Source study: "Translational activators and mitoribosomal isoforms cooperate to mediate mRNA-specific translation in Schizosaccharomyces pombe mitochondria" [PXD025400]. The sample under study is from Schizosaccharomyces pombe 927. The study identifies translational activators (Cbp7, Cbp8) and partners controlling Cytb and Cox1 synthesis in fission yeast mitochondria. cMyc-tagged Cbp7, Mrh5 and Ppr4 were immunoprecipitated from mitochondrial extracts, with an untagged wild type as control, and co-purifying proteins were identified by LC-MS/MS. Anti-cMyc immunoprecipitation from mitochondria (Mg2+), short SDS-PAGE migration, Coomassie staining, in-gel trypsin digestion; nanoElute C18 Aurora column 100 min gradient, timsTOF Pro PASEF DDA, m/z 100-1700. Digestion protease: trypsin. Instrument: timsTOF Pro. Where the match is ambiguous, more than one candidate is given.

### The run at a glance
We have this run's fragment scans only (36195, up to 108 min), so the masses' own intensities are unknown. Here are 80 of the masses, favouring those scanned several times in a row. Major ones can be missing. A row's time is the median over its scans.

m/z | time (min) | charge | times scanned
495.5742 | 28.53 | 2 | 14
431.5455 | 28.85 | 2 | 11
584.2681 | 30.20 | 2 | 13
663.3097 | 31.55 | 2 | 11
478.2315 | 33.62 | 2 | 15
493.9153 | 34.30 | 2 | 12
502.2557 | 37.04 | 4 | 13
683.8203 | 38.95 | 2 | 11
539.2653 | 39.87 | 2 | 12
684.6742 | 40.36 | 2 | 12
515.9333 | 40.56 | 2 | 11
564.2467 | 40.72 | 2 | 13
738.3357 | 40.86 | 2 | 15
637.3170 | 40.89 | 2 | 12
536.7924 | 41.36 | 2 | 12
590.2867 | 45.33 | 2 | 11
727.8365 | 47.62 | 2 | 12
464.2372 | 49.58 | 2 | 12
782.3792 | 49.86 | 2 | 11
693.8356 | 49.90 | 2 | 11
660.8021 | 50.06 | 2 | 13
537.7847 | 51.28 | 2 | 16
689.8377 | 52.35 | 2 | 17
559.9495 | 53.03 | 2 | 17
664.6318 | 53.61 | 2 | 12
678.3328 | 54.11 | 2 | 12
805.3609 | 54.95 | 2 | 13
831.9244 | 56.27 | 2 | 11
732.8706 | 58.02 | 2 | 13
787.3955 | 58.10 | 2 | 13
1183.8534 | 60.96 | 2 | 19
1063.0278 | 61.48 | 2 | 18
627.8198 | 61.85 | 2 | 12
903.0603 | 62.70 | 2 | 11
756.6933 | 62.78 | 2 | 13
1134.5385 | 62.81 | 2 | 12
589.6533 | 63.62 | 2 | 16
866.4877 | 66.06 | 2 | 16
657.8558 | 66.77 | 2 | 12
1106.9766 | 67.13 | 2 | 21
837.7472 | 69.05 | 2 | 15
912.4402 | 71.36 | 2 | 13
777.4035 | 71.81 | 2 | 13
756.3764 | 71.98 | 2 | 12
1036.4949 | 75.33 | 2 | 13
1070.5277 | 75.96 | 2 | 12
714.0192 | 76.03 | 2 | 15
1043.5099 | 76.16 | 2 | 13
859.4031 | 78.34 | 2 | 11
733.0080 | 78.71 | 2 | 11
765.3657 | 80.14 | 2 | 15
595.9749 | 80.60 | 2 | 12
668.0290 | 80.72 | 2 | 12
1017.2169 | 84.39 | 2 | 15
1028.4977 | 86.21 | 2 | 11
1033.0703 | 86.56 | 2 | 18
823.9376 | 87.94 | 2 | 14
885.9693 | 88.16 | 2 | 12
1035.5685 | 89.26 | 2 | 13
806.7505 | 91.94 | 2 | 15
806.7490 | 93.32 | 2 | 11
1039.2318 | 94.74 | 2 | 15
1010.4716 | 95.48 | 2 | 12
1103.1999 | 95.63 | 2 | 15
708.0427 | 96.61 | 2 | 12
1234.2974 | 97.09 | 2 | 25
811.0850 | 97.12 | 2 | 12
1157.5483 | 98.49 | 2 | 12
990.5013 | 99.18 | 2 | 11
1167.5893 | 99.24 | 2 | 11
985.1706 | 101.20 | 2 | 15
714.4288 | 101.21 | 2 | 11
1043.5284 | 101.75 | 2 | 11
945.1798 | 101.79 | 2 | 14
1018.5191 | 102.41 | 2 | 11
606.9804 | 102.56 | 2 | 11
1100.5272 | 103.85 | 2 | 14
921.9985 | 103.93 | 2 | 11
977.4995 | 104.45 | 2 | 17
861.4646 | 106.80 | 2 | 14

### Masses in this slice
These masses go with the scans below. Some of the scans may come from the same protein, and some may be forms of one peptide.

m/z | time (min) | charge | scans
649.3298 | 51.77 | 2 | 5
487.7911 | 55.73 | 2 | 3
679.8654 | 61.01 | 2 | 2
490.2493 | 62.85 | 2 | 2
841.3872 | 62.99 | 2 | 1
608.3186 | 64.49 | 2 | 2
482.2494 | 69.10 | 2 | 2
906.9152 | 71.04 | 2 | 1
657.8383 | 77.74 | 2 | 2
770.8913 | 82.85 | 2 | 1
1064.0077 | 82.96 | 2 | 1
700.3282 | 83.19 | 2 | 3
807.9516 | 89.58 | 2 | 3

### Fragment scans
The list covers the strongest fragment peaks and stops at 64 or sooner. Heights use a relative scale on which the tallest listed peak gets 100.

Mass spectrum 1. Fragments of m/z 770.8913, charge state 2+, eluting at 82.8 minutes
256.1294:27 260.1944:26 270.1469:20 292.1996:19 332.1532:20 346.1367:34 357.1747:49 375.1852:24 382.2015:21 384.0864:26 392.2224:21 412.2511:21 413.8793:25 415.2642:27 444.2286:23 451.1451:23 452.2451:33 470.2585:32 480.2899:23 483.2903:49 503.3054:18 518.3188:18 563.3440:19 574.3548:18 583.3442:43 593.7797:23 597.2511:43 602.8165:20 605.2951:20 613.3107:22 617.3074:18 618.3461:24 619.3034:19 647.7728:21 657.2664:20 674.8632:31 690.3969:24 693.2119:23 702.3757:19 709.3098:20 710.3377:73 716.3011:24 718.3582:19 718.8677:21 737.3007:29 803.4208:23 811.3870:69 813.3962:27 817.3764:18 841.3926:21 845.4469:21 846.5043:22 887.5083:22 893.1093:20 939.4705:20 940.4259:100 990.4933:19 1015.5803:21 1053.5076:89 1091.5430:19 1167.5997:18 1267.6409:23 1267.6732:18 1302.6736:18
Best candidate: SSVTLLETLDDYGK
Reliability: firm
What each peak is:
256.1294 27 b3-H2O
260.1944 26 unassigned
270.1469 20 unassigned
292.1996 19 unassigned
332.1532 20 unassigned
346.1367 34 unassigned
357.1747 49 b4-H2O
375.1852 24 b4
382.2015 21 unassigned
384.0864 26 unassigned
392.2224 21 unassigned
412.2511 21 unassigned
413.8793 25 unassigned
415.2642 27 unassigned
444.2286 23 unassigned
451.1451 23 internal-DDYG
452.2451 33 unassigned
470.2585 32 b5-H2O
480.2899 23 unassigned
483.2903 49 unassigned
503.3054 18 unassigned
518.3188 18 unassigned
563.3440 19 unassigned
574.3548 18 unassigned
583.3442 43 b6-H2O
593.7797 23 unassigned
597.2511 43 y5
602.8165 20 unassigned
605.2951 20 unassigned
613.3107 22 unassigned
617.3074 18 unassigned
618.3461 24 unassigned
619.3034 19 unassigned
647.7728 21 unassigned
657.2664 20 unassigned
674.8632 31 unassigned
690.3969 24 unassigned
693.2119 23 unassigned
702.3757 19 unassigned
709.3098 20 unassigned
710.3377 73 y6
716.3011 24 unassigned
718.3582 19 unassigned
718.8677 21 y13-NH3^2
737.3007 29 unassigned
803.4208 23 unassigned
811.3870 69 y7
813.3962 27 unassigned
817.3764 18 unassigned
841.3926 21 unassigned
845.4469 21 unassigned
846.5043 22 unassigned
887.5083 22 unassigned
893.1093 20 unassigned
939.4705 20 unassigned
940.4259 100 y8
990.4933 19 unassigned
1015.5803 21 unassigned
1053.5076 89 y9
1091.5430 19 unassigned
1167.5997 18 unassigned
1267.6409 23 y11
1267.6732 18 unassigned
1302.6736 18 unassigned

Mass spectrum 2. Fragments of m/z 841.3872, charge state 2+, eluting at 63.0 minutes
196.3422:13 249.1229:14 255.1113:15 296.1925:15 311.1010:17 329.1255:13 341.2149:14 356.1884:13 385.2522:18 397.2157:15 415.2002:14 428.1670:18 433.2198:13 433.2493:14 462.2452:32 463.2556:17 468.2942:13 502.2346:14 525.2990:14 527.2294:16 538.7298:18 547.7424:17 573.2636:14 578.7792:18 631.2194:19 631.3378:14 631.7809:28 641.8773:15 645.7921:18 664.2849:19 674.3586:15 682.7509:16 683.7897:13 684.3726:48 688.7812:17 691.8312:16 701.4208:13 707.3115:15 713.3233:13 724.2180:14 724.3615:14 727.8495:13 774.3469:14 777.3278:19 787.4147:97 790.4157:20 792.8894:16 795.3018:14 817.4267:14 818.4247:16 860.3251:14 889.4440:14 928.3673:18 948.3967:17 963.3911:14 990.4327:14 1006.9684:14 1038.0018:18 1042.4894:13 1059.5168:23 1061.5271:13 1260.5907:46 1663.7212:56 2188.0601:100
Best candidate: VFEC(+57.02)SGNTPVEWTR
Reliability: tentative
What each peak is:
196.3422 13 unassigned
249.1229 14 unassigned
255.1113 15 unassigned
296.1925 15 unassigned
311.1010 17 unassigned
329.1255 13 unassigned
341.2149 14 unassigned
356.1884 13 unassigned
385.2522 18 unassigned
397.2157 15 unassigned
415.2002 14 unassigned
428.1670 18 unassigned
433.2198 13 unassigned
433.2493 14 unassigned
462.2452 32 y3
463.2556 17 unassigned
468.2942 13 unassigned
502.2346 14 unassigned
525.2990 14 unassigned
527.2294 16 unassigned
538.7298 18 unassigned
547.7424 17 unassigned
573.2636 14 unassigned
578.7792 18 unassigned
631.2194 19 unassigned
631.3378 14 unassigned
631.7809 28 unassigned
641.8773 15 unassigned
645.7921 18 unassigned
664.2849 19 unassigned
674.3586 15 unassigned
682.7509 16 unassigned
683.7897 13 unassigned
684.3726 48 unassigned
688.7812 17 unassigned
691.8312 16 unassigned
701.4208 13 unassigned
707.3115 15 unassigned
713.3233 13 unassigned
724.2180 14 unassigned
724.3615 14 unassigned
727.8495 13 unassigned
774.3469 14 unassigned
777.3278 19 unassigned
787.4147 97 y6
790.4157 20 unassigned
792.8894 16 unassigned
795.3018 14 unassigned
817.4267 14 unassigned
818.4247 16 unassigned
860.3251 14 unassigned
889.4440 14 unassigned
928.3673 18 unassigned
948.3967 17 unassigned
963.3911 14 unassigned
990.4327 14 unassigned
1006.9684 14 unassigned
1038.0018 18 unassigned
1042.4894 13 y9-NH3
1059.5168 23 y9
1061.5271 13 unassigned
1260.5907 46 unassigned
1663.7212 56 unassigned
2188.0601 100 unassigned

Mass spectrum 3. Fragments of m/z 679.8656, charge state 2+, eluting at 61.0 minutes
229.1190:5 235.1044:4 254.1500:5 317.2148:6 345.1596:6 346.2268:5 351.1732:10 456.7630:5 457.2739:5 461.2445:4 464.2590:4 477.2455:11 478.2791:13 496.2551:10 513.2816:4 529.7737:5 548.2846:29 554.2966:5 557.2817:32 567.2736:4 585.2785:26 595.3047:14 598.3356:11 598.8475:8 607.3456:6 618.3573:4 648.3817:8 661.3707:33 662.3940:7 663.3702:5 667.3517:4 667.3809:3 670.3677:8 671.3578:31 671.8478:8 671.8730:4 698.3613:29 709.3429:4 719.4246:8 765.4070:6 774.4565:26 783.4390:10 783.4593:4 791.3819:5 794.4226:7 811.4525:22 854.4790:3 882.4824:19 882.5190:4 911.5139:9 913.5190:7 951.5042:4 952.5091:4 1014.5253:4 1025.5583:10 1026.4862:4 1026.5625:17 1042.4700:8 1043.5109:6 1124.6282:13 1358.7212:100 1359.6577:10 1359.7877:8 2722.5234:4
Best candidate: YAVNHLIAC(+57.02)IGK
Reliability: firm
What each peak is:
229.1190 5 unassigned
235.1044 4 b2
254.1500 5 unassigned
317.2148 6 y3
345.1596 6 internal-IAC(+57.02)
346.2268 5 unassigned
351.1732 10 unassigned
456.7630 5 unassigned
457.2739 5 unassigned
461.2445 4 unassigned
464.2590 4 internal-VNHL
477.2455 11 y4
478.2791 13 internal-NHLI
496.2551 10 unassigned
513.2816 4 y9^2
529.7737 5 unassigned
548.2846 29 y5
554.2966 5 y10-NH3^2
557.2817 32 a5
567.2736 4 b5-H2O
585.2785 26 b5
595.3047 14 unassigned
598.3356 11 y11^2
598.8475 8 unassigned
607.3456 6 unassigned
618.3573 4 unassigned
648.3817 8 unassigned
661.3707 33 y6
662.3940 7 unassigned
663.3702 5 unassigned
667.3517 4 unassigned
667.3809 3 unassigned
670.3677 8 a6
671.3578 31 p-NH3^2
671.8478 8 unassigned
671.8730 4 unassigned
698.3613 29 b6
709.3429 4 unassigned
719.4246 8 unassigned
765.4070 6 unassigned
774.4565 26 y7
783.4390 10 unassigned
783.4593 4 unassigned
791.3819 5 unassigned
794.4226 7 b7-NH3
811.4525 22 b7
854.4790 3 unassigned
882.4824 19 b8
882.5190 4 unassigned
911.5139 9 y8
913.5190 7 unassigned
951.5042 4 unassigned
952.5091 4 unassigned
1014.5253 4 unassigned
1025.5583 10 y9
1026.4862 4 unassigned
1026.5625 17 unassigned
1042.4700 8 unassigned
1043.5109 6 unassigned
1124.6282 13 y10
1358.7212 100 p
1359.6577 10 unassigned
1359.7877 8 unassigned
2722.5234 4 unassigned

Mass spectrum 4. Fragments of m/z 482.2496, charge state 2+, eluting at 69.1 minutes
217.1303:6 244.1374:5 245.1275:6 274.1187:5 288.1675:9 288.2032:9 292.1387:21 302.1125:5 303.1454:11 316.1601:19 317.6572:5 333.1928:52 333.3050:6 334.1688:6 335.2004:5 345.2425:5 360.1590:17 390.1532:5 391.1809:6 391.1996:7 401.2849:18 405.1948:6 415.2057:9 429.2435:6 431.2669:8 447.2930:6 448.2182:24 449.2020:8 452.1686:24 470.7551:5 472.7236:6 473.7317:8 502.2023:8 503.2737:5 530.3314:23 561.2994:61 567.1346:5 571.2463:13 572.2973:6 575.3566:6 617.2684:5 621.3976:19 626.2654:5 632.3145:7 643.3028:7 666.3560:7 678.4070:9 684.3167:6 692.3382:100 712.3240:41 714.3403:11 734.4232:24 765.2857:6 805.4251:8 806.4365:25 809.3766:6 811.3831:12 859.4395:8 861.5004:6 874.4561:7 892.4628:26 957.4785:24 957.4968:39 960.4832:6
Best candidate: ASIMLDWK
Reliability: firm
What each peak is:
217.1303 6 unassigned
244.1374 5 unassigned
245.1275 6 unassigned
274.1187 5 unassigned
288.1675 9 unassigned
288.2032 9 unassigned
292.1387 21 unassigned
302.1125 5 unassigned
303.1454 11 unassigned
316.1601 19 y2-NH3
317.6572 5 unassigned
333.1928 52 y2
333.3050 6 unassigned
334.1688 6 unassigned
335.2004 5 unassigned
345.2425 5 unassigned
360.1590 17 internal-MLD
390.1532 5 unassigned
391.1809 6 unassigned
391.1996 7 unassigned
401.2849 18 unassigned
405.1948 6 unassigned
415.2057 9 unassigned
429.2435 6 unassigned
431.2669 8 unassigned
447.2930 6 unassigned
448.2182 24 y3
449.2020 8 unassigned
452.1686 24 unassigned
470.7551 5 unassigned
472.7236 6 unassigned
473.7317 8 p-NH3^2
502.2023 8 unassigned
503.2737 5 unassigned
530.3314 23 unassigned
561.2994 61 y4
567.1346 5 unassigned
571.2463 13 unassigned
572.2973 6 unassigned
575.3566 6 unassigned
617.2684 5 unassigned
621.3976 19 unassigned
626.2654 5 unassigned
632.3145 7 unassigned
643.3028 7 unassigned
666.3560 7 unassigned
678.4070 9 unassigned
684.3167 6 unassigned
692.3382 100 y5
712.3240 41 unassigned
714.3403 11 unassigned
734.4232 24 unassigned
765.2857 6 unassigned
805.4251 8 y6
806.4365 25 unassigned
809.3766 6 unassigned
811.3831 12 unassigned
859.4395 8 unassigned
861.5004 6 unassigned
874.4561 7 y7-H2O
892.4628 26 y7
957.4785 24 unassigned
957.4968 39 unassigned
960.4832 6 unassigned

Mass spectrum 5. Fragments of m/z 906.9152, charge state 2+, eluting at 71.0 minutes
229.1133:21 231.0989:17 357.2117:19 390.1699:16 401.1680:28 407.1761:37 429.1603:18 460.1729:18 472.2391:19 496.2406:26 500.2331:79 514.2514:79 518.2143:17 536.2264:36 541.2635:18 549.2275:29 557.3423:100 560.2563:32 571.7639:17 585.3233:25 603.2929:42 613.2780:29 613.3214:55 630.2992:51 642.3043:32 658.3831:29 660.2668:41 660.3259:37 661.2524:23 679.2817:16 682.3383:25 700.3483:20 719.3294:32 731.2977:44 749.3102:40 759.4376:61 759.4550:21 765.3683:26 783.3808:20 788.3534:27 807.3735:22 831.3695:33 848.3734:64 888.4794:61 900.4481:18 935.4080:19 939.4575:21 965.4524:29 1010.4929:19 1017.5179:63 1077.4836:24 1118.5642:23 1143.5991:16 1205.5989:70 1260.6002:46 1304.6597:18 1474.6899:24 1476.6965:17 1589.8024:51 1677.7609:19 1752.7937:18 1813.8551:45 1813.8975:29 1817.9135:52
Best candidate: EAFSNEAVSAATVETESA
Reliability: good
What each peak is:
229.1133 21 unassigned
231.0989 17 unassigned
357.2117 19 unassigned
390.1699 16 unassigned
401.1680 28 unassigned
407.1761 37 y4
429.1603 18 unassigned
460.1729 18 unassigned
472.2391 19 unassigned
496.2406 26 unassigned
500.2331 79 unassigned
514.2514 79 unassigned
518.2143 17 y5-H2O
536.2264 36 y5
541.2635 18 unassigned
549.2275 29 b5
557.3423 100 unassigned
560.2563 32 unassigned
571.7639 17 unassigned
585.3233 25 unassigned
603.2929 42 unassigned
613.2780 29 unassigned
613.3214 55 unassigned
630.2992 51 unassigned
642.3043 32 unassigned
658.3831 29 unassigned
660.2668 41 b6-H2O
660.3259 37 unassigned
661.2524 23 b6-NH3
679.2817 16 unassigned
682.3383 25 unassigned
700.3483 20 unassigned
719.3294 32 unassigned
731.2977 44 b7-H2O
749.3102 40 b7
759.4376 61 unassigned
759.4550 21 unassigned
765.3683 26 unassigned
783.3808 20 unassigned
788.3534 27 unassigned
807.3735 22 y8
831.3695 33 unassigned
848.3734 64 b8
888.4794 61 unassigned
900.4481 18 unassigned
935.4080 19 b9
939.4575 21 unassigned
965.4524 29 y10
1010.4929 19 unassigned
1017.5179 63 unassigned
1077.4836 24 b11
1118.5642 23 unassigned
1143.5991 16 unassigned
1205.5989 70 unassigned
1260.6002 46 unassigned
1304.6597 18 unassigned
1474.6899 24 unassigned
1476.6965 17 unassigned
1589.8024 51 unassigned
1677.7609 19 unassigned
1752.7937 18 unassigned
1813.8551 45 unassigned
1813.8975 29 unassigned
1817.9135 52 unassigned

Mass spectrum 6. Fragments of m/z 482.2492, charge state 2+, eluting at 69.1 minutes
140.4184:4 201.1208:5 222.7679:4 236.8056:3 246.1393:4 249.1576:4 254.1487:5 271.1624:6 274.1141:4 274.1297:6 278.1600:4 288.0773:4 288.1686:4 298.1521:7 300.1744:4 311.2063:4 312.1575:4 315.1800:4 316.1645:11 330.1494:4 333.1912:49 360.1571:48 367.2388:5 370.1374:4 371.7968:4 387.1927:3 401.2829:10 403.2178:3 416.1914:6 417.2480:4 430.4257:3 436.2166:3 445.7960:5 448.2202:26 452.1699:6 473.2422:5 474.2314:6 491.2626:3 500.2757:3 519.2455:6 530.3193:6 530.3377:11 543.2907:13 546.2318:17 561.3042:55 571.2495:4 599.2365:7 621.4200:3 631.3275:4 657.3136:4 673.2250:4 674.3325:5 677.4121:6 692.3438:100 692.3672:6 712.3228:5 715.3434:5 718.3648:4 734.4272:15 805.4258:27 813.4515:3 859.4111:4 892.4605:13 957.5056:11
The same precursor as scan 4 and at about the same time. Recurring here: that scan's y2, y3, y4, y5, y6 and y7.
Best candidate: ASIMLDWK
Reliability: firm
What each peak is:
140.4184 4 unassigned
201.1208 5 unassigned
222.7679 4 unassigned
236.8056 3 unassigned
246.1393 4 unassigned
249.1576 4 unassigned
254.1487 5 b3-H2O
271.1624 6 unassigned
274.1141 4 unassigned
274.1297 6 unassigned
278.1600 4 unassigned
288.0773 4 unassigned
288.1686 4 unassigned
298.1521 7 unassigned
300.1744 4 unassigned
311.2063 4 unassigned
312.1575 4 unassigned
315.1800 4 y2-H2O
316.1645 11 y2-NH3
330.1494 4 unassigned
333.1912 49 y2
360.1571 48 internal-MLD
367.2388 5 unassigned
370.1374 4 unassigned
371.7968 4 unassigned
387.1927 3 unassigned
401.2829 10 unassigned
403.2178 3 y6^2
416.1914 6 unassigned
417.2480 4 unassigned
430.4257 3 unassigned
436.2166 3 unassigned
445.7960 5 unassigned
448.2202 26 y3
452.1699 6 unassigned
473.2422 5 p-H2O^2
474.2314 6 unassigned
491.2626 3 unassigned
500.2757 3 unassigned
519.2455 6 unassigned
530.3193 6 unassigned
530.3377 11 unassigned
543.2907 13 y4-H2O
546.2318 17 unassigned
561.3042 55 y4
571.2495 4 unassigned
599.2365 7 unassigned
621.4200 3 unassigned
631.3275 4 unassigned
657.3136 4 unassigned
673.2250 4 unassigned
674.3325 5 y5-H2O
677.4121 6 unassigned
692.3438 100 y5
692.3672 6 unassigned
712.3228 5 unassigned
715.3434 5 unassigned
718.3648 4 unassigned
734.4272 15 unassigned
805.4258 27 y6
813.4515 3 unassigned
859.4111 4 unassigned
892.4605 13 y7
957.5056 11 unassigned

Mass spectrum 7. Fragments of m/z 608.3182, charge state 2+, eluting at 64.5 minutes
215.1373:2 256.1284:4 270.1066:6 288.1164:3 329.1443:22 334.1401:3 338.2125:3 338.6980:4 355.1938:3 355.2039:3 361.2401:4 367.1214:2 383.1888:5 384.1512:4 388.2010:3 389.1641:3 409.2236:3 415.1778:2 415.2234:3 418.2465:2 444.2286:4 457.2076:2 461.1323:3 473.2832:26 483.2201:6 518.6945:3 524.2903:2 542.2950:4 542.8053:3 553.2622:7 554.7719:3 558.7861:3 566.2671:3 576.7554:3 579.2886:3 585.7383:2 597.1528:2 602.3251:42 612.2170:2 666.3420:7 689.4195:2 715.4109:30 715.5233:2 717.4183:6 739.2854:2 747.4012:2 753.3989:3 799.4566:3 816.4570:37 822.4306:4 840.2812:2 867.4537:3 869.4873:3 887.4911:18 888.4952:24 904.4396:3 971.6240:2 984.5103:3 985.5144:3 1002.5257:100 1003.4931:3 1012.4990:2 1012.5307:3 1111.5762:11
Best candidate: NVDATIENALR
Reliability: firm
What each peak is:
215.1373 2 internal-TI
256.1284 4 unassigned
270.1066 6 internal-DAT-H2O
288.1164 3 internal-DAT
329.1443 22 b3
334.1401 3 unassigned
338.2125 3 unassigned
338.6980 4 unassigned
355.1938 3 unassigned
355.2039 3 unassigned
361.2401 4 unassigned
367.1214 2 unassigned
383.1888 5 unassigned
384.1512 4 unassigned
388.2010 3 unassigned
389.1641 3 unassigned
409.2236 3 unassigned
415.1778 2 unassigned
415.2234 3 unassigned
418.2465 2 unassigned
444.2286 4 unassigned
457.2076 2 unassigned
461.1323 3 unassigned
473.2832 26 y4
483.2201 6 b5-H2O
518.6945 3 unassigned
524.2903 2 unassigned
542.2950 4 y10-H2O^2
542.8053 3 unassigned
553.2622 7 unassigned
554.7719 3 unassigned
558.7861 3 unassigned
566.2671 3 unassigned
576.7554 3 unassigned
579.2886 3 unassigned
585.7383 2 unassigned
597.1528 2 unassigned
602.3251 42 y5
612.2170 2 unassigned
666.3420 7 unassigned
689.4195 2 unassigned
715.4109 30 y6
715.5233 2 unassigned
717.4183 6 unassigned
739.2854 2 unassigned
747.4012 2 unassigned
753.3989 3 unassigned
799.4566 3 unassigned
816.4570 37 y7
822.4306 4 unassigned
840.2812 2 unassigned
867.4537 3 unassigned
869.4873 3 y8-H2O
887.4911 18 y8
888.4952 24 unassigned
904.4396 3 unassigned
971.6240 2 unassigned
984.5103 3 y9-H2O
985.5144 3 unassigned
1002.5257 100 y9
1003.4931 3 unassigned
1012.4990 2 unassigned
1012.5307 3 unassigned
1111.5762 11 unassigned

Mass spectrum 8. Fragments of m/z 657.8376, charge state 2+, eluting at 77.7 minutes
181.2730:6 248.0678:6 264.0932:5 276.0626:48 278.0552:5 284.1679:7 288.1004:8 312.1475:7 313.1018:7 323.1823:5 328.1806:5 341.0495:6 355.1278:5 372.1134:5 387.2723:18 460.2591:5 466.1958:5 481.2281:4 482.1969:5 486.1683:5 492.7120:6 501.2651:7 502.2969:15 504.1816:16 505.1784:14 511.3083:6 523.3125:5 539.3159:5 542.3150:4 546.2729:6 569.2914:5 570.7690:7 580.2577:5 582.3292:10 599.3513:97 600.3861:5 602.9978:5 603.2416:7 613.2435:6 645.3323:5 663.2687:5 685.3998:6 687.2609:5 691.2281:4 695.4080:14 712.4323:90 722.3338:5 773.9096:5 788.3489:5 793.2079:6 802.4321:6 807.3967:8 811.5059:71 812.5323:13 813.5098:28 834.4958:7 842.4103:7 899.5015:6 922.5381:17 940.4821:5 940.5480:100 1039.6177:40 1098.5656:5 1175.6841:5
Best candidate: DC(+57.02)VEVIPDVIR
Reliability: firm
What each peak is:
181.2730 6 unassigned
248.0678 6 a2
264.0932 5 unassigned
276.0626 48 b2
278.0552 5 unassigned
284.1679 7 unassigned
288.1004 8 unassigned
312.1475 7 unassigned
313.1018 7 unassigned
323.1823 5 unassigned
328.1806 5 unassigned
341.0495 6 unassigned
355.1278 5 unassigned
372.1134 5 unassigned
387.2723 18 y3
460.2591 5 unassigned
466.1958 5 unassigned
481.2281 4 unassigned
482.1969 5 unassigned
486.1683 5 b4-H2O
492.7120 6 unassigned
501.2651 7 unassigned
502.2969 15 y4
504.1816 16 b4
505.1784 14 unassigned
511.3083 6 y9-H2O^2
523.3125 5 unassigned
539.3159 5 unassigned
542.3150 4 unassigned
546.2729 6 unassigned
569.2914 5 unassigned
570.7690 7 unassigned
580.2577 5 unassigned
582.3292 10 y5-NH3
599.3513 97 y5
600.3861 5 unassigned
602.9978 5 unassigned
603.2416 7 b5
613.2435 6 unassigned
645.3323 5 unassigned
663.2687 5 unassigned
685.3998 6 unassigned
687.2609 5 unassigned
691.2281 4 unassigned
695.4080 14 y6-NH3
712.4323 90 y6
722.3338 5 unassigned
773.9096 5 unassigned
788.3489 5 unassigned
793.2079 6 unassigned
802.4321 6 unassigned
807.3967 8 unassigned
811.5059 71 y7
812.5323 13 unassigned
813.5098 28 unassigned
834.4958 7 unassigned
842.4103 7 unassigned
899.5015 6 unassigned
922.5381 17 y8-H2O
940.4821 5 unassigned
940.5480 100 y8
1039.6177 40 y9
1098.5656 5 unassigned
1175.6841 5 unassigned

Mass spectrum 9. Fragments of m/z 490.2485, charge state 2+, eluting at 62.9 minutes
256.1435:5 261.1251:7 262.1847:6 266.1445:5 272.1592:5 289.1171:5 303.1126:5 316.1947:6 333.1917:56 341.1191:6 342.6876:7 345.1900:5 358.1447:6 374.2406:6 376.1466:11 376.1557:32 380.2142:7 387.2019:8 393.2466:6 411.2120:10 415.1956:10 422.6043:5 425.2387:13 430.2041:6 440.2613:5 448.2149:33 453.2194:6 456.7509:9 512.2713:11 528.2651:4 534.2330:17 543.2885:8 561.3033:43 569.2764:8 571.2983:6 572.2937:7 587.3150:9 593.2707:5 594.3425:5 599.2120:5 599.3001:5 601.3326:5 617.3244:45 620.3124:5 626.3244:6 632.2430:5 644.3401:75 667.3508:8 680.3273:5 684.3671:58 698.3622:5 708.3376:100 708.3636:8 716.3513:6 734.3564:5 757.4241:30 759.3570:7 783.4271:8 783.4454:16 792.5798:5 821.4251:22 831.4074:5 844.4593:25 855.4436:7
Against scan 4, this peptide measures about 16.00 Da heavier. Shared peaks include scan 4's y2, y3 and y4. Shifted by that mass: that scan's y5 to 708.3376, y6 to 821.4251.
Best candidate: ASIM(+15.99)LDWK
Reliability: firm
What each peak is:
256.1435 5 unassigned
261.1251 7 unassigned
262.1847 6 unassigned
266.1445 5 unassigned
272.1592 5 b3
289.1171 5 unassigned
303.1126 5 unassigned
316.1947 6 unassigned
333.1917 56 y2
341.1191 6 unassigned
342.6876 7 unassigned
345.1900 5 unassigned
358.1447 6 unassigned
374.2406 6 unassigned
376.1466 11 unassigned
376.1557 32 internal-M(+15.99)LD
380.2142 7 unassigned
387.2019 8 unassigned
393.2466 6 unassigned
411.2120 10 y6^2
415.1956 10 internal-LDW
422.6043 5 unassigned
425.2387 13 unassigned
430.2041 6 y3-H2O
440.2613 5 unassigned
448.2149 33 y3
453.2194 6 unassigned
456.7509 9 unassigned
512.2713 11 unassigned
528.2651 4 unassigned
534.2330 17 unassigned
543.2885 8 y4-H2O
561.3033 43 y4
569.2764 8 unassigned
571.2983 6 unassigned
572.2937 7 unassigned
587.3150 9 unassigned
593.2707 5 unassigned
594.3425 5 unassigned
599.2120 5 unassigned
599.3001 5 unassigned
601.3326 5 unassigned
617.3244 45 unassigned
620.3124 5 unassigned
626.3244 6 unassigned
632.2430 5 unassigned
644.3401 75 y5-CH4SO
667.3508 8 unassigned
680.3273 5 unassigned
684.3671 58 unassigned
698.3622 5 unassigned
708.3376 100 y5
708.3636 8 unassigned
716.3513 6 unassigned
734.3564 5 unassigned
757.4241 30 y6-CH4SO
759.3570 7 unassigned
783.4271 8 unassigned
783.4454 16 unassigned
792.5798 5 unassigned
821.4251 22 y6
831.4074 5 unassigned
844.4593 25 y7-CH4SO
855.4436 7 unassigned

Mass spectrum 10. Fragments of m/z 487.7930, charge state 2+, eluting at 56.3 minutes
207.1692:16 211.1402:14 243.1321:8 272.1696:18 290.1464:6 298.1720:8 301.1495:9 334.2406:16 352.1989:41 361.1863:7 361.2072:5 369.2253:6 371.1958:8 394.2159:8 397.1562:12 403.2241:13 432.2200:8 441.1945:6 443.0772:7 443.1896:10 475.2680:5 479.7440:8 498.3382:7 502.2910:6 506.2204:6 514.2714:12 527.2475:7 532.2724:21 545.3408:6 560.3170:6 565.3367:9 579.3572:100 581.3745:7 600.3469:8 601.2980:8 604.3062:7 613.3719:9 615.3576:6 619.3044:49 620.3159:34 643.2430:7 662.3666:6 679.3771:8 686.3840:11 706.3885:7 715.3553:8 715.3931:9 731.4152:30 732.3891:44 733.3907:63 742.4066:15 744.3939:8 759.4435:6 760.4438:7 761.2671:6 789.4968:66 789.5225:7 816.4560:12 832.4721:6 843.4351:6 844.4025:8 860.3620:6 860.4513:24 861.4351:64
Best candidate: GQPLPLPPR
Reliability: firm
What each peak is:
207.1692 16 unassigned
211.1402 14 unassigned
243.1321 8 unassigned
272.1696 18 y2
290.1464 6 unassigned
298.1720 8 unassigned
301.1495 9 unassigned
334.2406 16 unassigned
352.1989 41 y3-NH3
361.1863 7 unassigned
361.2072 5 unassigned
369.2253 6 y3
371.1958 8 unassigned
394.2159 8 unassigned
397.1562 12 unassigned
403.2241 13 unassigned
432.2200 8 unassigned
441.1945 6 unassigned
443.0772 7 unassigned
443.1896 10 unassigned
475.2680 5 b5-H2O
479.7440 8 unassigned
498.3382 7 unassigned
502.2910 6 unassigned
506.2204 6 unassigned
514.2714 12 unassigned
527.2475 7 unassigned
532.2724 21 unassigned
545.3408 6 unassigned
560.3170 6 unassigned
565.3367 9 unassigned
579.3572 100 y5
581.3745 7 unassigned
600.3469 8 unassigned
601.2980 8 unassigned
604.3062 7 unassigned
613.3719 9 unassigned
615.3576 6 unassigned
619.3044 49 unassigned
620.3159 34 unassigned
643.2430 7 unassigned
662.3666 6 unassigned
679.3771 8 unassigned
686.3840 11 b7-NH3
706.3885 7 unassigned
715.3553 8 unassigned
715.3931 9 unassigned
731.4152 30 unassigned
732.3891 44 unassigned
733.3907 63 unassigned
742.4066 15 unassigned
744.3939 8 unassigned
759.4435 6 unassigned
760.4438 7 unassigned
761.2671 6 unassigned
789.4968 66 y7
789.5225 7 unassigned
816.4560 12 unassigned
832.4721 6 unassigned
843.4351 6 unassigned
844.4025 8 unassigned
860.3620 6 unassigned
860.4513 24 unassigned
861.4351 64 unassigned

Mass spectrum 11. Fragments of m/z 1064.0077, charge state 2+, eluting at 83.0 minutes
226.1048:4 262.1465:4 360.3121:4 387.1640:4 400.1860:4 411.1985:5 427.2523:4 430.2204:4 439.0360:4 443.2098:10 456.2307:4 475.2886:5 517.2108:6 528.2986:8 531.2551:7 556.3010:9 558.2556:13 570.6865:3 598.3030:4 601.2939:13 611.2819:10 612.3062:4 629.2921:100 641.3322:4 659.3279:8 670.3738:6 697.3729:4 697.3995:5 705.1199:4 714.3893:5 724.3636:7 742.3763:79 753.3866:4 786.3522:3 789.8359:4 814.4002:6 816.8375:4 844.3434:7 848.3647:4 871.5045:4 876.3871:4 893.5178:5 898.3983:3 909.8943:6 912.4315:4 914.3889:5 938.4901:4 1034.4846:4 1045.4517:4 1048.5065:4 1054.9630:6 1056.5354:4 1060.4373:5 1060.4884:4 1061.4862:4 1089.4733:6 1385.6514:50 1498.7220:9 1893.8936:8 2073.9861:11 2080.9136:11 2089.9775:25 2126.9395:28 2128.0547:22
Best candidate: ELWEAIPVEPSC(+57.02)QDLANR
Reliability: good
What each peak is:
226.1048 4 unassigned
262.1465 4 unassigned
360.3121 4 unassigned
387.1640 4 internal-WEA
400.1860 4 unassigned
411.1985 5 b3-H2O
427.2523 4 unassigned
430.2204 4 unassigned
439.0360 4 unassigned
443.2098 10 unassigned
456.2307 4 unassigned
475.2886 5 unassigned
517.2108 6 internal-C(+57.02)QDL
528.2986 8 unassigned
531.2551 7 unassigned
556.3010 9 unassigned
558.2556 13 b4
570.6865 3 unassigned
598.3030 4 unassigned
601.2939 13 a5
611.2819 10 b5-H2O
612.3062 4 unassigned
629.2921 100 b5
641.3322 4 unassigned
659.3279 8 unassigned
670.3738 6 unassigned
697.3729 4 unassigned
697.3995 5 unassigned
705.1199 4 unassigned
714.3893 5 unassigned
724.3636 7 b6-H2O
742.3763 79 b6
753.3866 4 unassigned
786.3522 3 unassigned
789.8359 4 unassigned
814.4002 6 unassigned
816.8375 4 unassigned
844.3434 7 unassigned
848.3647 4 unassigned
871.5045 4 unassigned
876.3871 4 y7
893.5178 5 unassigned
898.3983 3 unassigned
909.8943 6 unassigned
912.4315 4 unassigned
914.3889 5 unassigned
938.4901 4 b8
1034.4846 4 unassigned
1045.4517 4 unassigned
1048.5065 4 unassigned
1054.9630 6 unassigned
1056.5354 4 unassigned
1060.4373 5 unassigned
1060.4884 4 y9
1061.4862 4 y9 isotope
1089.4733 6 unassigned
1385.6514 50 y12
1498.7220 9 y13
1893.8936 8 unassigned
2073.9861 11 unassigned
2080.9136 11 unassigned
2089.9775 25 unassigned
2126.9395 28 unassigned
2128.0547 22 unassigned

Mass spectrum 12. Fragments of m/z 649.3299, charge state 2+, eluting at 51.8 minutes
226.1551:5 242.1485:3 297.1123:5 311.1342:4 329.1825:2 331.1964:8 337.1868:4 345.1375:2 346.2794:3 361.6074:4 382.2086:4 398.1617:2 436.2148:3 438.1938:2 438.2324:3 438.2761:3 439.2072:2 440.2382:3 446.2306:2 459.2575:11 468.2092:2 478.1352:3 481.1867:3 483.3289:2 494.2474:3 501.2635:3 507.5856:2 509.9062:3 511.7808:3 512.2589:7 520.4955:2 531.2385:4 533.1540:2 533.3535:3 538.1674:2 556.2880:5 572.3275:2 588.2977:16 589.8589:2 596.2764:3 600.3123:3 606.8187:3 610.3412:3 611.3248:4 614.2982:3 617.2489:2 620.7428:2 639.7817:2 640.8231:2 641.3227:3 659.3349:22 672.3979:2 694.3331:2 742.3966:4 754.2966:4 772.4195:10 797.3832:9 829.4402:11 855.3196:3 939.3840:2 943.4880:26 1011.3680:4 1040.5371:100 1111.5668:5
Best candidate: WAPNGLAEQSPK
Reliability: firm
What each peak is:
226.1551 5 y2-H2O
242.1485 3 internal-GLA
297.1123 5 unassigned
311.1342 4 unassigned
329.1825 2 unassigned
331.1964 8 y3
337.1868 4 unassigned
345.1375 2 internal-EQS
346.2794 3 unassigned
361.6074 4 unassigned
382.2086 4 internal-PNGL
398.1617 2 unassigned
436.2148 3 unassigned
438.1938 2 unassigned
438.2324 3 unassigned
438.2761 3 unassigned
439.2072 2 unassigned
440.2382 3 unassigned
446.2306 2 unassigned
459.2575 11 y4
468.2092 2 unassigned
478.1352 3 unassigned
481.1867 3 unassigned
483.3289 2 unassigned
494.2474 3 unassigned
501.2635 3 unassigned
507.5856 2 unassigned
509.9062 3 unassigned
511.7808 3 unassigned
512.2589 7 y10-NH3^2
520.4955 2 unassigned
531.2385 4 unassigned
533.1540 2 unassigned
533.3535 3 unassigned
538.1674 2 unassigned
556.2880 5 y11^2
572.3275 2 unassigned
588.2977 16 y5
589.8589 2 unassigned
596.2764 3 unassigned
600.3123 3 unassigned
606.8187 3 unassigned
610.3412 3 unassigned
611.3248 4 unassigned
614.2982 3 unassigned
617.2489 2 unassigned
620.7428 2 unassigned
639.7817 2 unassigned
640.8231 2 p-NH3^2
641.3227 3 y6-H2O
659.3349 22 y6
672.3979 2 unassigned
694.3331 2 unassigned
742.3966 4 unassigned
754.2966 4 unassigned
772.4195 10 y7
797.3832 9 unassigned
829.4402 11 y8
855.3196 3 unassigned
939.3840 2 unassigned
943.4880 26 y9
1011.3680 4 unassigned
1040.5371 100 y10
1111.5668 5 y11

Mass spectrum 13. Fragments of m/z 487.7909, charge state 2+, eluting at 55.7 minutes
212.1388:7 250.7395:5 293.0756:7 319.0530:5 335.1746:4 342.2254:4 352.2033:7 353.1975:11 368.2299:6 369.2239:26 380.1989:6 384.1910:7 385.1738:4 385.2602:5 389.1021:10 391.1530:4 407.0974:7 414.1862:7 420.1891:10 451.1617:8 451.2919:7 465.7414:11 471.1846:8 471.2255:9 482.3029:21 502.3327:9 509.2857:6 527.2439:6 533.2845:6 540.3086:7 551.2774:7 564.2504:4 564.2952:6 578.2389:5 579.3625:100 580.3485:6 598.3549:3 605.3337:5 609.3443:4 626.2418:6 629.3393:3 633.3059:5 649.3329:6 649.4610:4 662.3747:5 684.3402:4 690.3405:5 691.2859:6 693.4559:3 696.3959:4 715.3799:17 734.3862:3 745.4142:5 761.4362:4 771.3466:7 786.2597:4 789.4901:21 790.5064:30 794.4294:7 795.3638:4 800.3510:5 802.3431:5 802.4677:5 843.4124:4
The same precursor as scan 10. Shared peaks include that scan's y3, y5 and y7.
Best candidate: GQPLPLPPR
Reliability: firm
What each peak is:
212.1388 7 unassigned
250.7395 5 unassigned
293.0756 7 unassigned
319.0530 5 unassigned
335.1746 4 unassigned
342.2254 4 unassigned
352.2033 7 y3-NH3
353.1975 11 unassigned
368.2299 6 unassigned
369.2239 26 y3
380.1989 6 unassigned
384.1910 7 unassigned
385.1738 4 unassigned
385.2602 5 unassigned
389.1021 10 unassigned
391.1530 4 unassigned
407.0974 7 unassigned
414.1862 7 unassigned
420.1891 10 unassigned
451.1617 8 unassigned
451.2919 7 unassigned
465.7414 11 unassigned
471.1846 8 unassigned
471.2255 9 unassigned
482.3029 21 y4
502.3327 9 unassigned
509.2857 6 unassigned
527.2439 6 unassigned
533.2845 6 unassigned
540.3086 7 unassigned
551.2774 7 unassigned
564.2504 4 unassigned
564.2952 6 unassigned
578.2389 5 unassigned
579.3625 100 y5
580.3485 6 unassigned
598.3549 3 unassigned
605.3337 5 unassigned
609.3443 4 unassigned
626.2418 6 unassigned
629.3393 3 unassigned
633.3059 5 unassigned
649.3329 6 unassigned
649.4610 4 unassigned
662.3747 5 unassigned
684.3402 4 unassigned
690.3405 5 unassigned
691.2859 6 unassigned
693.4559 3 unassigned
696.3959 4 unassigned
715.3799 17 unassigned
734.3862 3 unassigned
745.4142 5 unassigned
761.4362 4 unassigned
771.3466 7 unassigned
786.2597 4 unassigned
789.4901 21 y7
790.5064 30 unassigned
794.4294 7 unassigned
795.3638 4 unassigned
800.3510 5 unassigned
802.3431 5 unassigned
802.4677 5 unassigned
843.4124 4 unassigned

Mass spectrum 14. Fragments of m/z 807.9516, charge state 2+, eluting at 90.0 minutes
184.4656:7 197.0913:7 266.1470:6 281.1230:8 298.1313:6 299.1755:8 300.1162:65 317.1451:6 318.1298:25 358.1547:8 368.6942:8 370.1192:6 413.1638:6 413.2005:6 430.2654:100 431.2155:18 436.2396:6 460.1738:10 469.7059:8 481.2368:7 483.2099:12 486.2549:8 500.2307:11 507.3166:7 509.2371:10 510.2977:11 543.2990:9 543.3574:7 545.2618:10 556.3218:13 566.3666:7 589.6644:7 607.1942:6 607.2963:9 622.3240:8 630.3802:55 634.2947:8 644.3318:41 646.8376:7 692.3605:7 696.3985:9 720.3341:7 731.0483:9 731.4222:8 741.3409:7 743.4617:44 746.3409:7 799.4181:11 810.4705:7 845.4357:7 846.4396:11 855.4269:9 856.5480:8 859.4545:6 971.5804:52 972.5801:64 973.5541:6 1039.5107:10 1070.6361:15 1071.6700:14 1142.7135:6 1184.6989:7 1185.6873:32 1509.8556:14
Best candidate: STELNVDLLSLPSVK
Reliability: firm
What each peak is:
184.4656 7 unassigned
197.0913 7 unassigned
266.1470 6 unassigned
281.1230 8 unassigned
298.1313 6 unassigned
299.1755 8 unassigned
300.1162 65 b3-H2O
317.1451 6 unassigned
318.1298 25 b3
358.1547 8 unassigned
368.6942 8 unassigned
370.1192 6 unassigned
413.1638 6 unassigned
413.2005 6 b4-H2O
430.2654 100 y4
431.2155 18 b4
436.2396 6 unassigned
460.1738 10 unassigned
469.7059 8 unassigned
481.2368 7 unassigned
483.2099 12 unassigned
486.2549 8 unassigned
500.2307 11 unassigned
507.3166 7 unassigned
509.2371 10 unassigned
510.2977 11 unassigned
543.2990 9 unassigned
543.3574 7 y5
545.2618 10 b5
556.3218 13 unassigned
566.3666 7 unassigned
589.6644 7 unassigned
607.1942 6 unassigned
607.2963 9 unassigned
622.3240 8 unassigned
630.3802 55 y6
634.2947 8 unassigned
644.3318 41 b6
646.8376 7 unassigned
692.3605 7 unassigned
696.3985 9 unassigned
720.3341 7 unassigned
731.0483 9 unassigned
731.4222 8 unassigned
741.3409 7 b7-H2O
743.4617 44 y7
746.3409 7 unassigned
799.4181 11 unassigned
810.4705 7 unassigned
845.4357 7 unassigned
846.4396 11 unassigned
855.4269 9 unassigned
856.5480 8 y8
859.4545 6 unassigned
971.5804 52 y9
972.5801 64 unassigned
973.5541 6 unassigned
1039.5107 10 unassigned
1070.6361 15 y10
1071.6700 14 unassigned
1142.7135 6 unassigned
1184.6989 7 y11
1185.6873 32 unassigned
1509.8556 14 y14-H2O

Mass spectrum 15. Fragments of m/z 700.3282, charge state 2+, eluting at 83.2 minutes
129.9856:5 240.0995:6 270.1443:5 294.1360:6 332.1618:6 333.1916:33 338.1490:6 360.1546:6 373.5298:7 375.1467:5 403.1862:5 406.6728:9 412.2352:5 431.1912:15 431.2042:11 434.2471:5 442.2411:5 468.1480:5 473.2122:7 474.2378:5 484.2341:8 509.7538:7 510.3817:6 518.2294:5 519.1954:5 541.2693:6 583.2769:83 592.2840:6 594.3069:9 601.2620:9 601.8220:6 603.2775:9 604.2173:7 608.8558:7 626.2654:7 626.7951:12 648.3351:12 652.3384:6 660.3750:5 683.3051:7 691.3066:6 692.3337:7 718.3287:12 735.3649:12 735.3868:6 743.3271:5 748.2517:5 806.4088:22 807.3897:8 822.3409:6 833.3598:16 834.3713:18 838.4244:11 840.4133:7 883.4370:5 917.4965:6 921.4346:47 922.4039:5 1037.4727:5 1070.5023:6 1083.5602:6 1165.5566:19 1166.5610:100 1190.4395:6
Best candidate: FSPFDASTVDWK
Reliability: firm
What each peak is:
129.9856 5 unassigned
240.0995 6 unassigned
270.1443 5 unassigned
294.1360 6 unassigned
332.1618 6 b3
333.1916 33 y2
338.1490 6 unassigned
360.1546 6 internal-PFD
373.5298 7 unassigned
375.1467 5 unassigned
403.1862 5 unassigned
406.6728 9 unassigned
412.2352 5 unassigned
431.1912 15 y3-NH3
431.2042 11 unassigned
434.2471 5 unassigned
442.2411 5 unassigned
468.1480 5 unassigned
473.2122 7 unassigned
474.2378 5 unassigned
484.2341 8 unassigned
509.7538 7 unassigned
510.3817 6 unassigned
518.2294 5 unassigned
519.1954 5 unassigned
541.2693 6 unassigned
583.2769 83 y10^2
592.2840 6 unassigned
594.3069 9 unassigned
601.2620 9 unassigned
601.8220 6 unassigned
603.2775 9 unassigned
604.2173 7 unassigned
608.8558 7 unassigned
626.2654 7 unassigned
626.7951 12 y11^2
648.3351 12 y5
652.3384 6 unassigned
660.3750 5 unassigned
683.3051 7 unassigned
691.3066 6 unassigned
692.3337 7 unassigned
718.3287 12 y6-NH3
735.3649 12 y6
735.3868 6 unassigned
743.3271 5 unassigned
748.2517 5 unassigned
806.4088 22 y7
807.3897 8 unassigned
822.3409 6 unassigned
833.3598 16 unassigned
834.3713 18 unassigned
838.4244 11 unassigned
840.4133 7 unassigned
883.4370 5 unassigned
917.4965 6 unassigned
921.4346 47 y8
922.4039 5 unassigned
1037.4727 5 unassigned
1070.5023 6 unassigned
1083.5602 6 unassigned
1165.5566 19 y10
1166.5610 100 unassigned
1190.4395 6 unassigned

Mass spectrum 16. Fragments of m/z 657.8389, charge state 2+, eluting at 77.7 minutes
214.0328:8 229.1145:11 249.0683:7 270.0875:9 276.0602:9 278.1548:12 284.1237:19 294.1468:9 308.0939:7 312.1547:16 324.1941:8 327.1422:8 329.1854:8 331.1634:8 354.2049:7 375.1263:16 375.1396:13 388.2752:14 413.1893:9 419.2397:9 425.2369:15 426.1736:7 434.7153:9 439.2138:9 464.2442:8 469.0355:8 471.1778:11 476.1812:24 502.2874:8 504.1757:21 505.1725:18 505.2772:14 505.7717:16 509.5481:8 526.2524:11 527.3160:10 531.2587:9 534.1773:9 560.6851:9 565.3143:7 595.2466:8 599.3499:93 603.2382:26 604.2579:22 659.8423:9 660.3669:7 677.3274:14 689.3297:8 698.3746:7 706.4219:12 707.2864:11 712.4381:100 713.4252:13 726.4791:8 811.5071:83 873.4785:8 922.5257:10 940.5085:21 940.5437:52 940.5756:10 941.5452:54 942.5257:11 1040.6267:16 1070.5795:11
The same precursor as scan 8 and at about the same time. Recurring here: that scan's b2, b4, b5, y5, y6, y7 and y8.
Best candidate: DC(+57.02)VEVIPDVIR
Reliability: firm
What each peak is:
214.0328 8 unassigned
229.1145 11 unassigned
249.0683 7 unassigned
270.0875 9 unassigned
276.0602 9 b2
278.1548 12 unassigned
284.1237 19 unassigned
294.1468 9 unassigned
308.0939 7 unassigned
312.1547 16 internal-PDV
324.1941 8 unassigned
327.1422 8 unassigned
329.1854 8 unassigned
331.1634 8 unassigned
354.2049 7 unassigned
375.1263 16 unassigned
375.1396 13 b3
388.2752 14 unassigned
413.1893 9 unassigned
419.2397 9 unassigned
425.2369 15 internal-VIPD
426.1736 7 unassigned
434.7153 9 unassigned
439.2138 9 unassigned
464.2442 8 unassigned
469.0355 8 unassigned
471.1778 11 unassigned
476.1812 24 a4
502.2874 8 unassigned
504.1757 21 b4
505.1725 18 unassigned
505.2772 14 unassigned
505.7717 16 unassigned
509.5481 8 unassigned
526.2524 11 unassigned
527.3160 10 unassigned
531.2587 9 unassigned
534.1773 9 unassigned
560.6851 9 unassigned
565.3143 7 unassigned
595.2466 8 unassigned
599.3499 93 y5
603.2382 26 b5
604.2579 22 unassigned
659.8423 9 unassigned
660.3669 7 unassigned
677.3274 14 unassigned
689.3297 8 unassigned
698.3746 7 unassigned
706.4219 12 unassigned
707.2864 11 unassigned
712.4381 100 y6
713.4252 13 unassigned
726.4791 8 unassigned
811.5071 83 y7
873.4785 8 unassigned
922.5257 10 y8-H2O
940.5085 21 unassigned
940.5437 52 y8
940.5756 10 unassigned
941.5452 54 y8 isotope
942.5257 11 unassigned
1040.6267 16 unassigned
1070.5795 11 unassigned

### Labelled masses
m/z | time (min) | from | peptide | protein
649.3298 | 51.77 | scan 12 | WAPNGLAEQSPK | erg5
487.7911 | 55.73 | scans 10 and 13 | GQPLPLPPR | SPCC4G3.13c
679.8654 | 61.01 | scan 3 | YAVNHLIAC(+57.02)IGK | erg5
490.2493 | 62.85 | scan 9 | ASIM(+15.99)LDWK | erg5
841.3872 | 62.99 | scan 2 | VFEC(+57.02)SGNTPVEWTR (uncertain) | vps54, if the peptide is right
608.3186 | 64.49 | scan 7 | NVDATIENALR | SPCC4G3.13c
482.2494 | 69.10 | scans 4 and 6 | ASIMLDWK | erg5
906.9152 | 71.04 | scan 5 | EAFSNEAVSAATVETESA | erg5
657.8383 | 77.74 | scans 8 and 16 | DC(+57.02)VEVIPDVIR | vps54
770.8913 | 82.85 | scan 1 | SSVTLLETLDDYGK | vps54
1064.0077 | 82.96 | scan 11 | ELWEAIPVEPSC(+57.02)QDLANR | vps54
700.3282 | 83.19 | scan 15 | FSPFDASTVDWK | erg5
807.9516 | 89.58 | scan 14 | STELNVDLLSLPSVK | vps54

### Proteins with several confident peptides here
- Scans 1, 8, 11, 14 and 16: 4 peptides of Vacuolar protein sorting-associated protein 54 (vps54, O14093). These scans cover residues 340-354, 644-661, 715-728 and 879-889 of its 949 residues. Scan 2 may belong here too.
- Scans 3, 4, 5, 6, 9, 12 and 15: 5 peptides of C-22 sterol desaturase ERG5 (erg5, O13820). These scans cover residues 438-449, 466-485, 511-522 and 526-543 of its 543 residues.
- Scans 7, 10 and 13: 2 peptides of CUE domain-containing protein 4, mitochondrial (SPCC4G3.13c, P87238). These scans cover residues 77-96 of its 215 residues.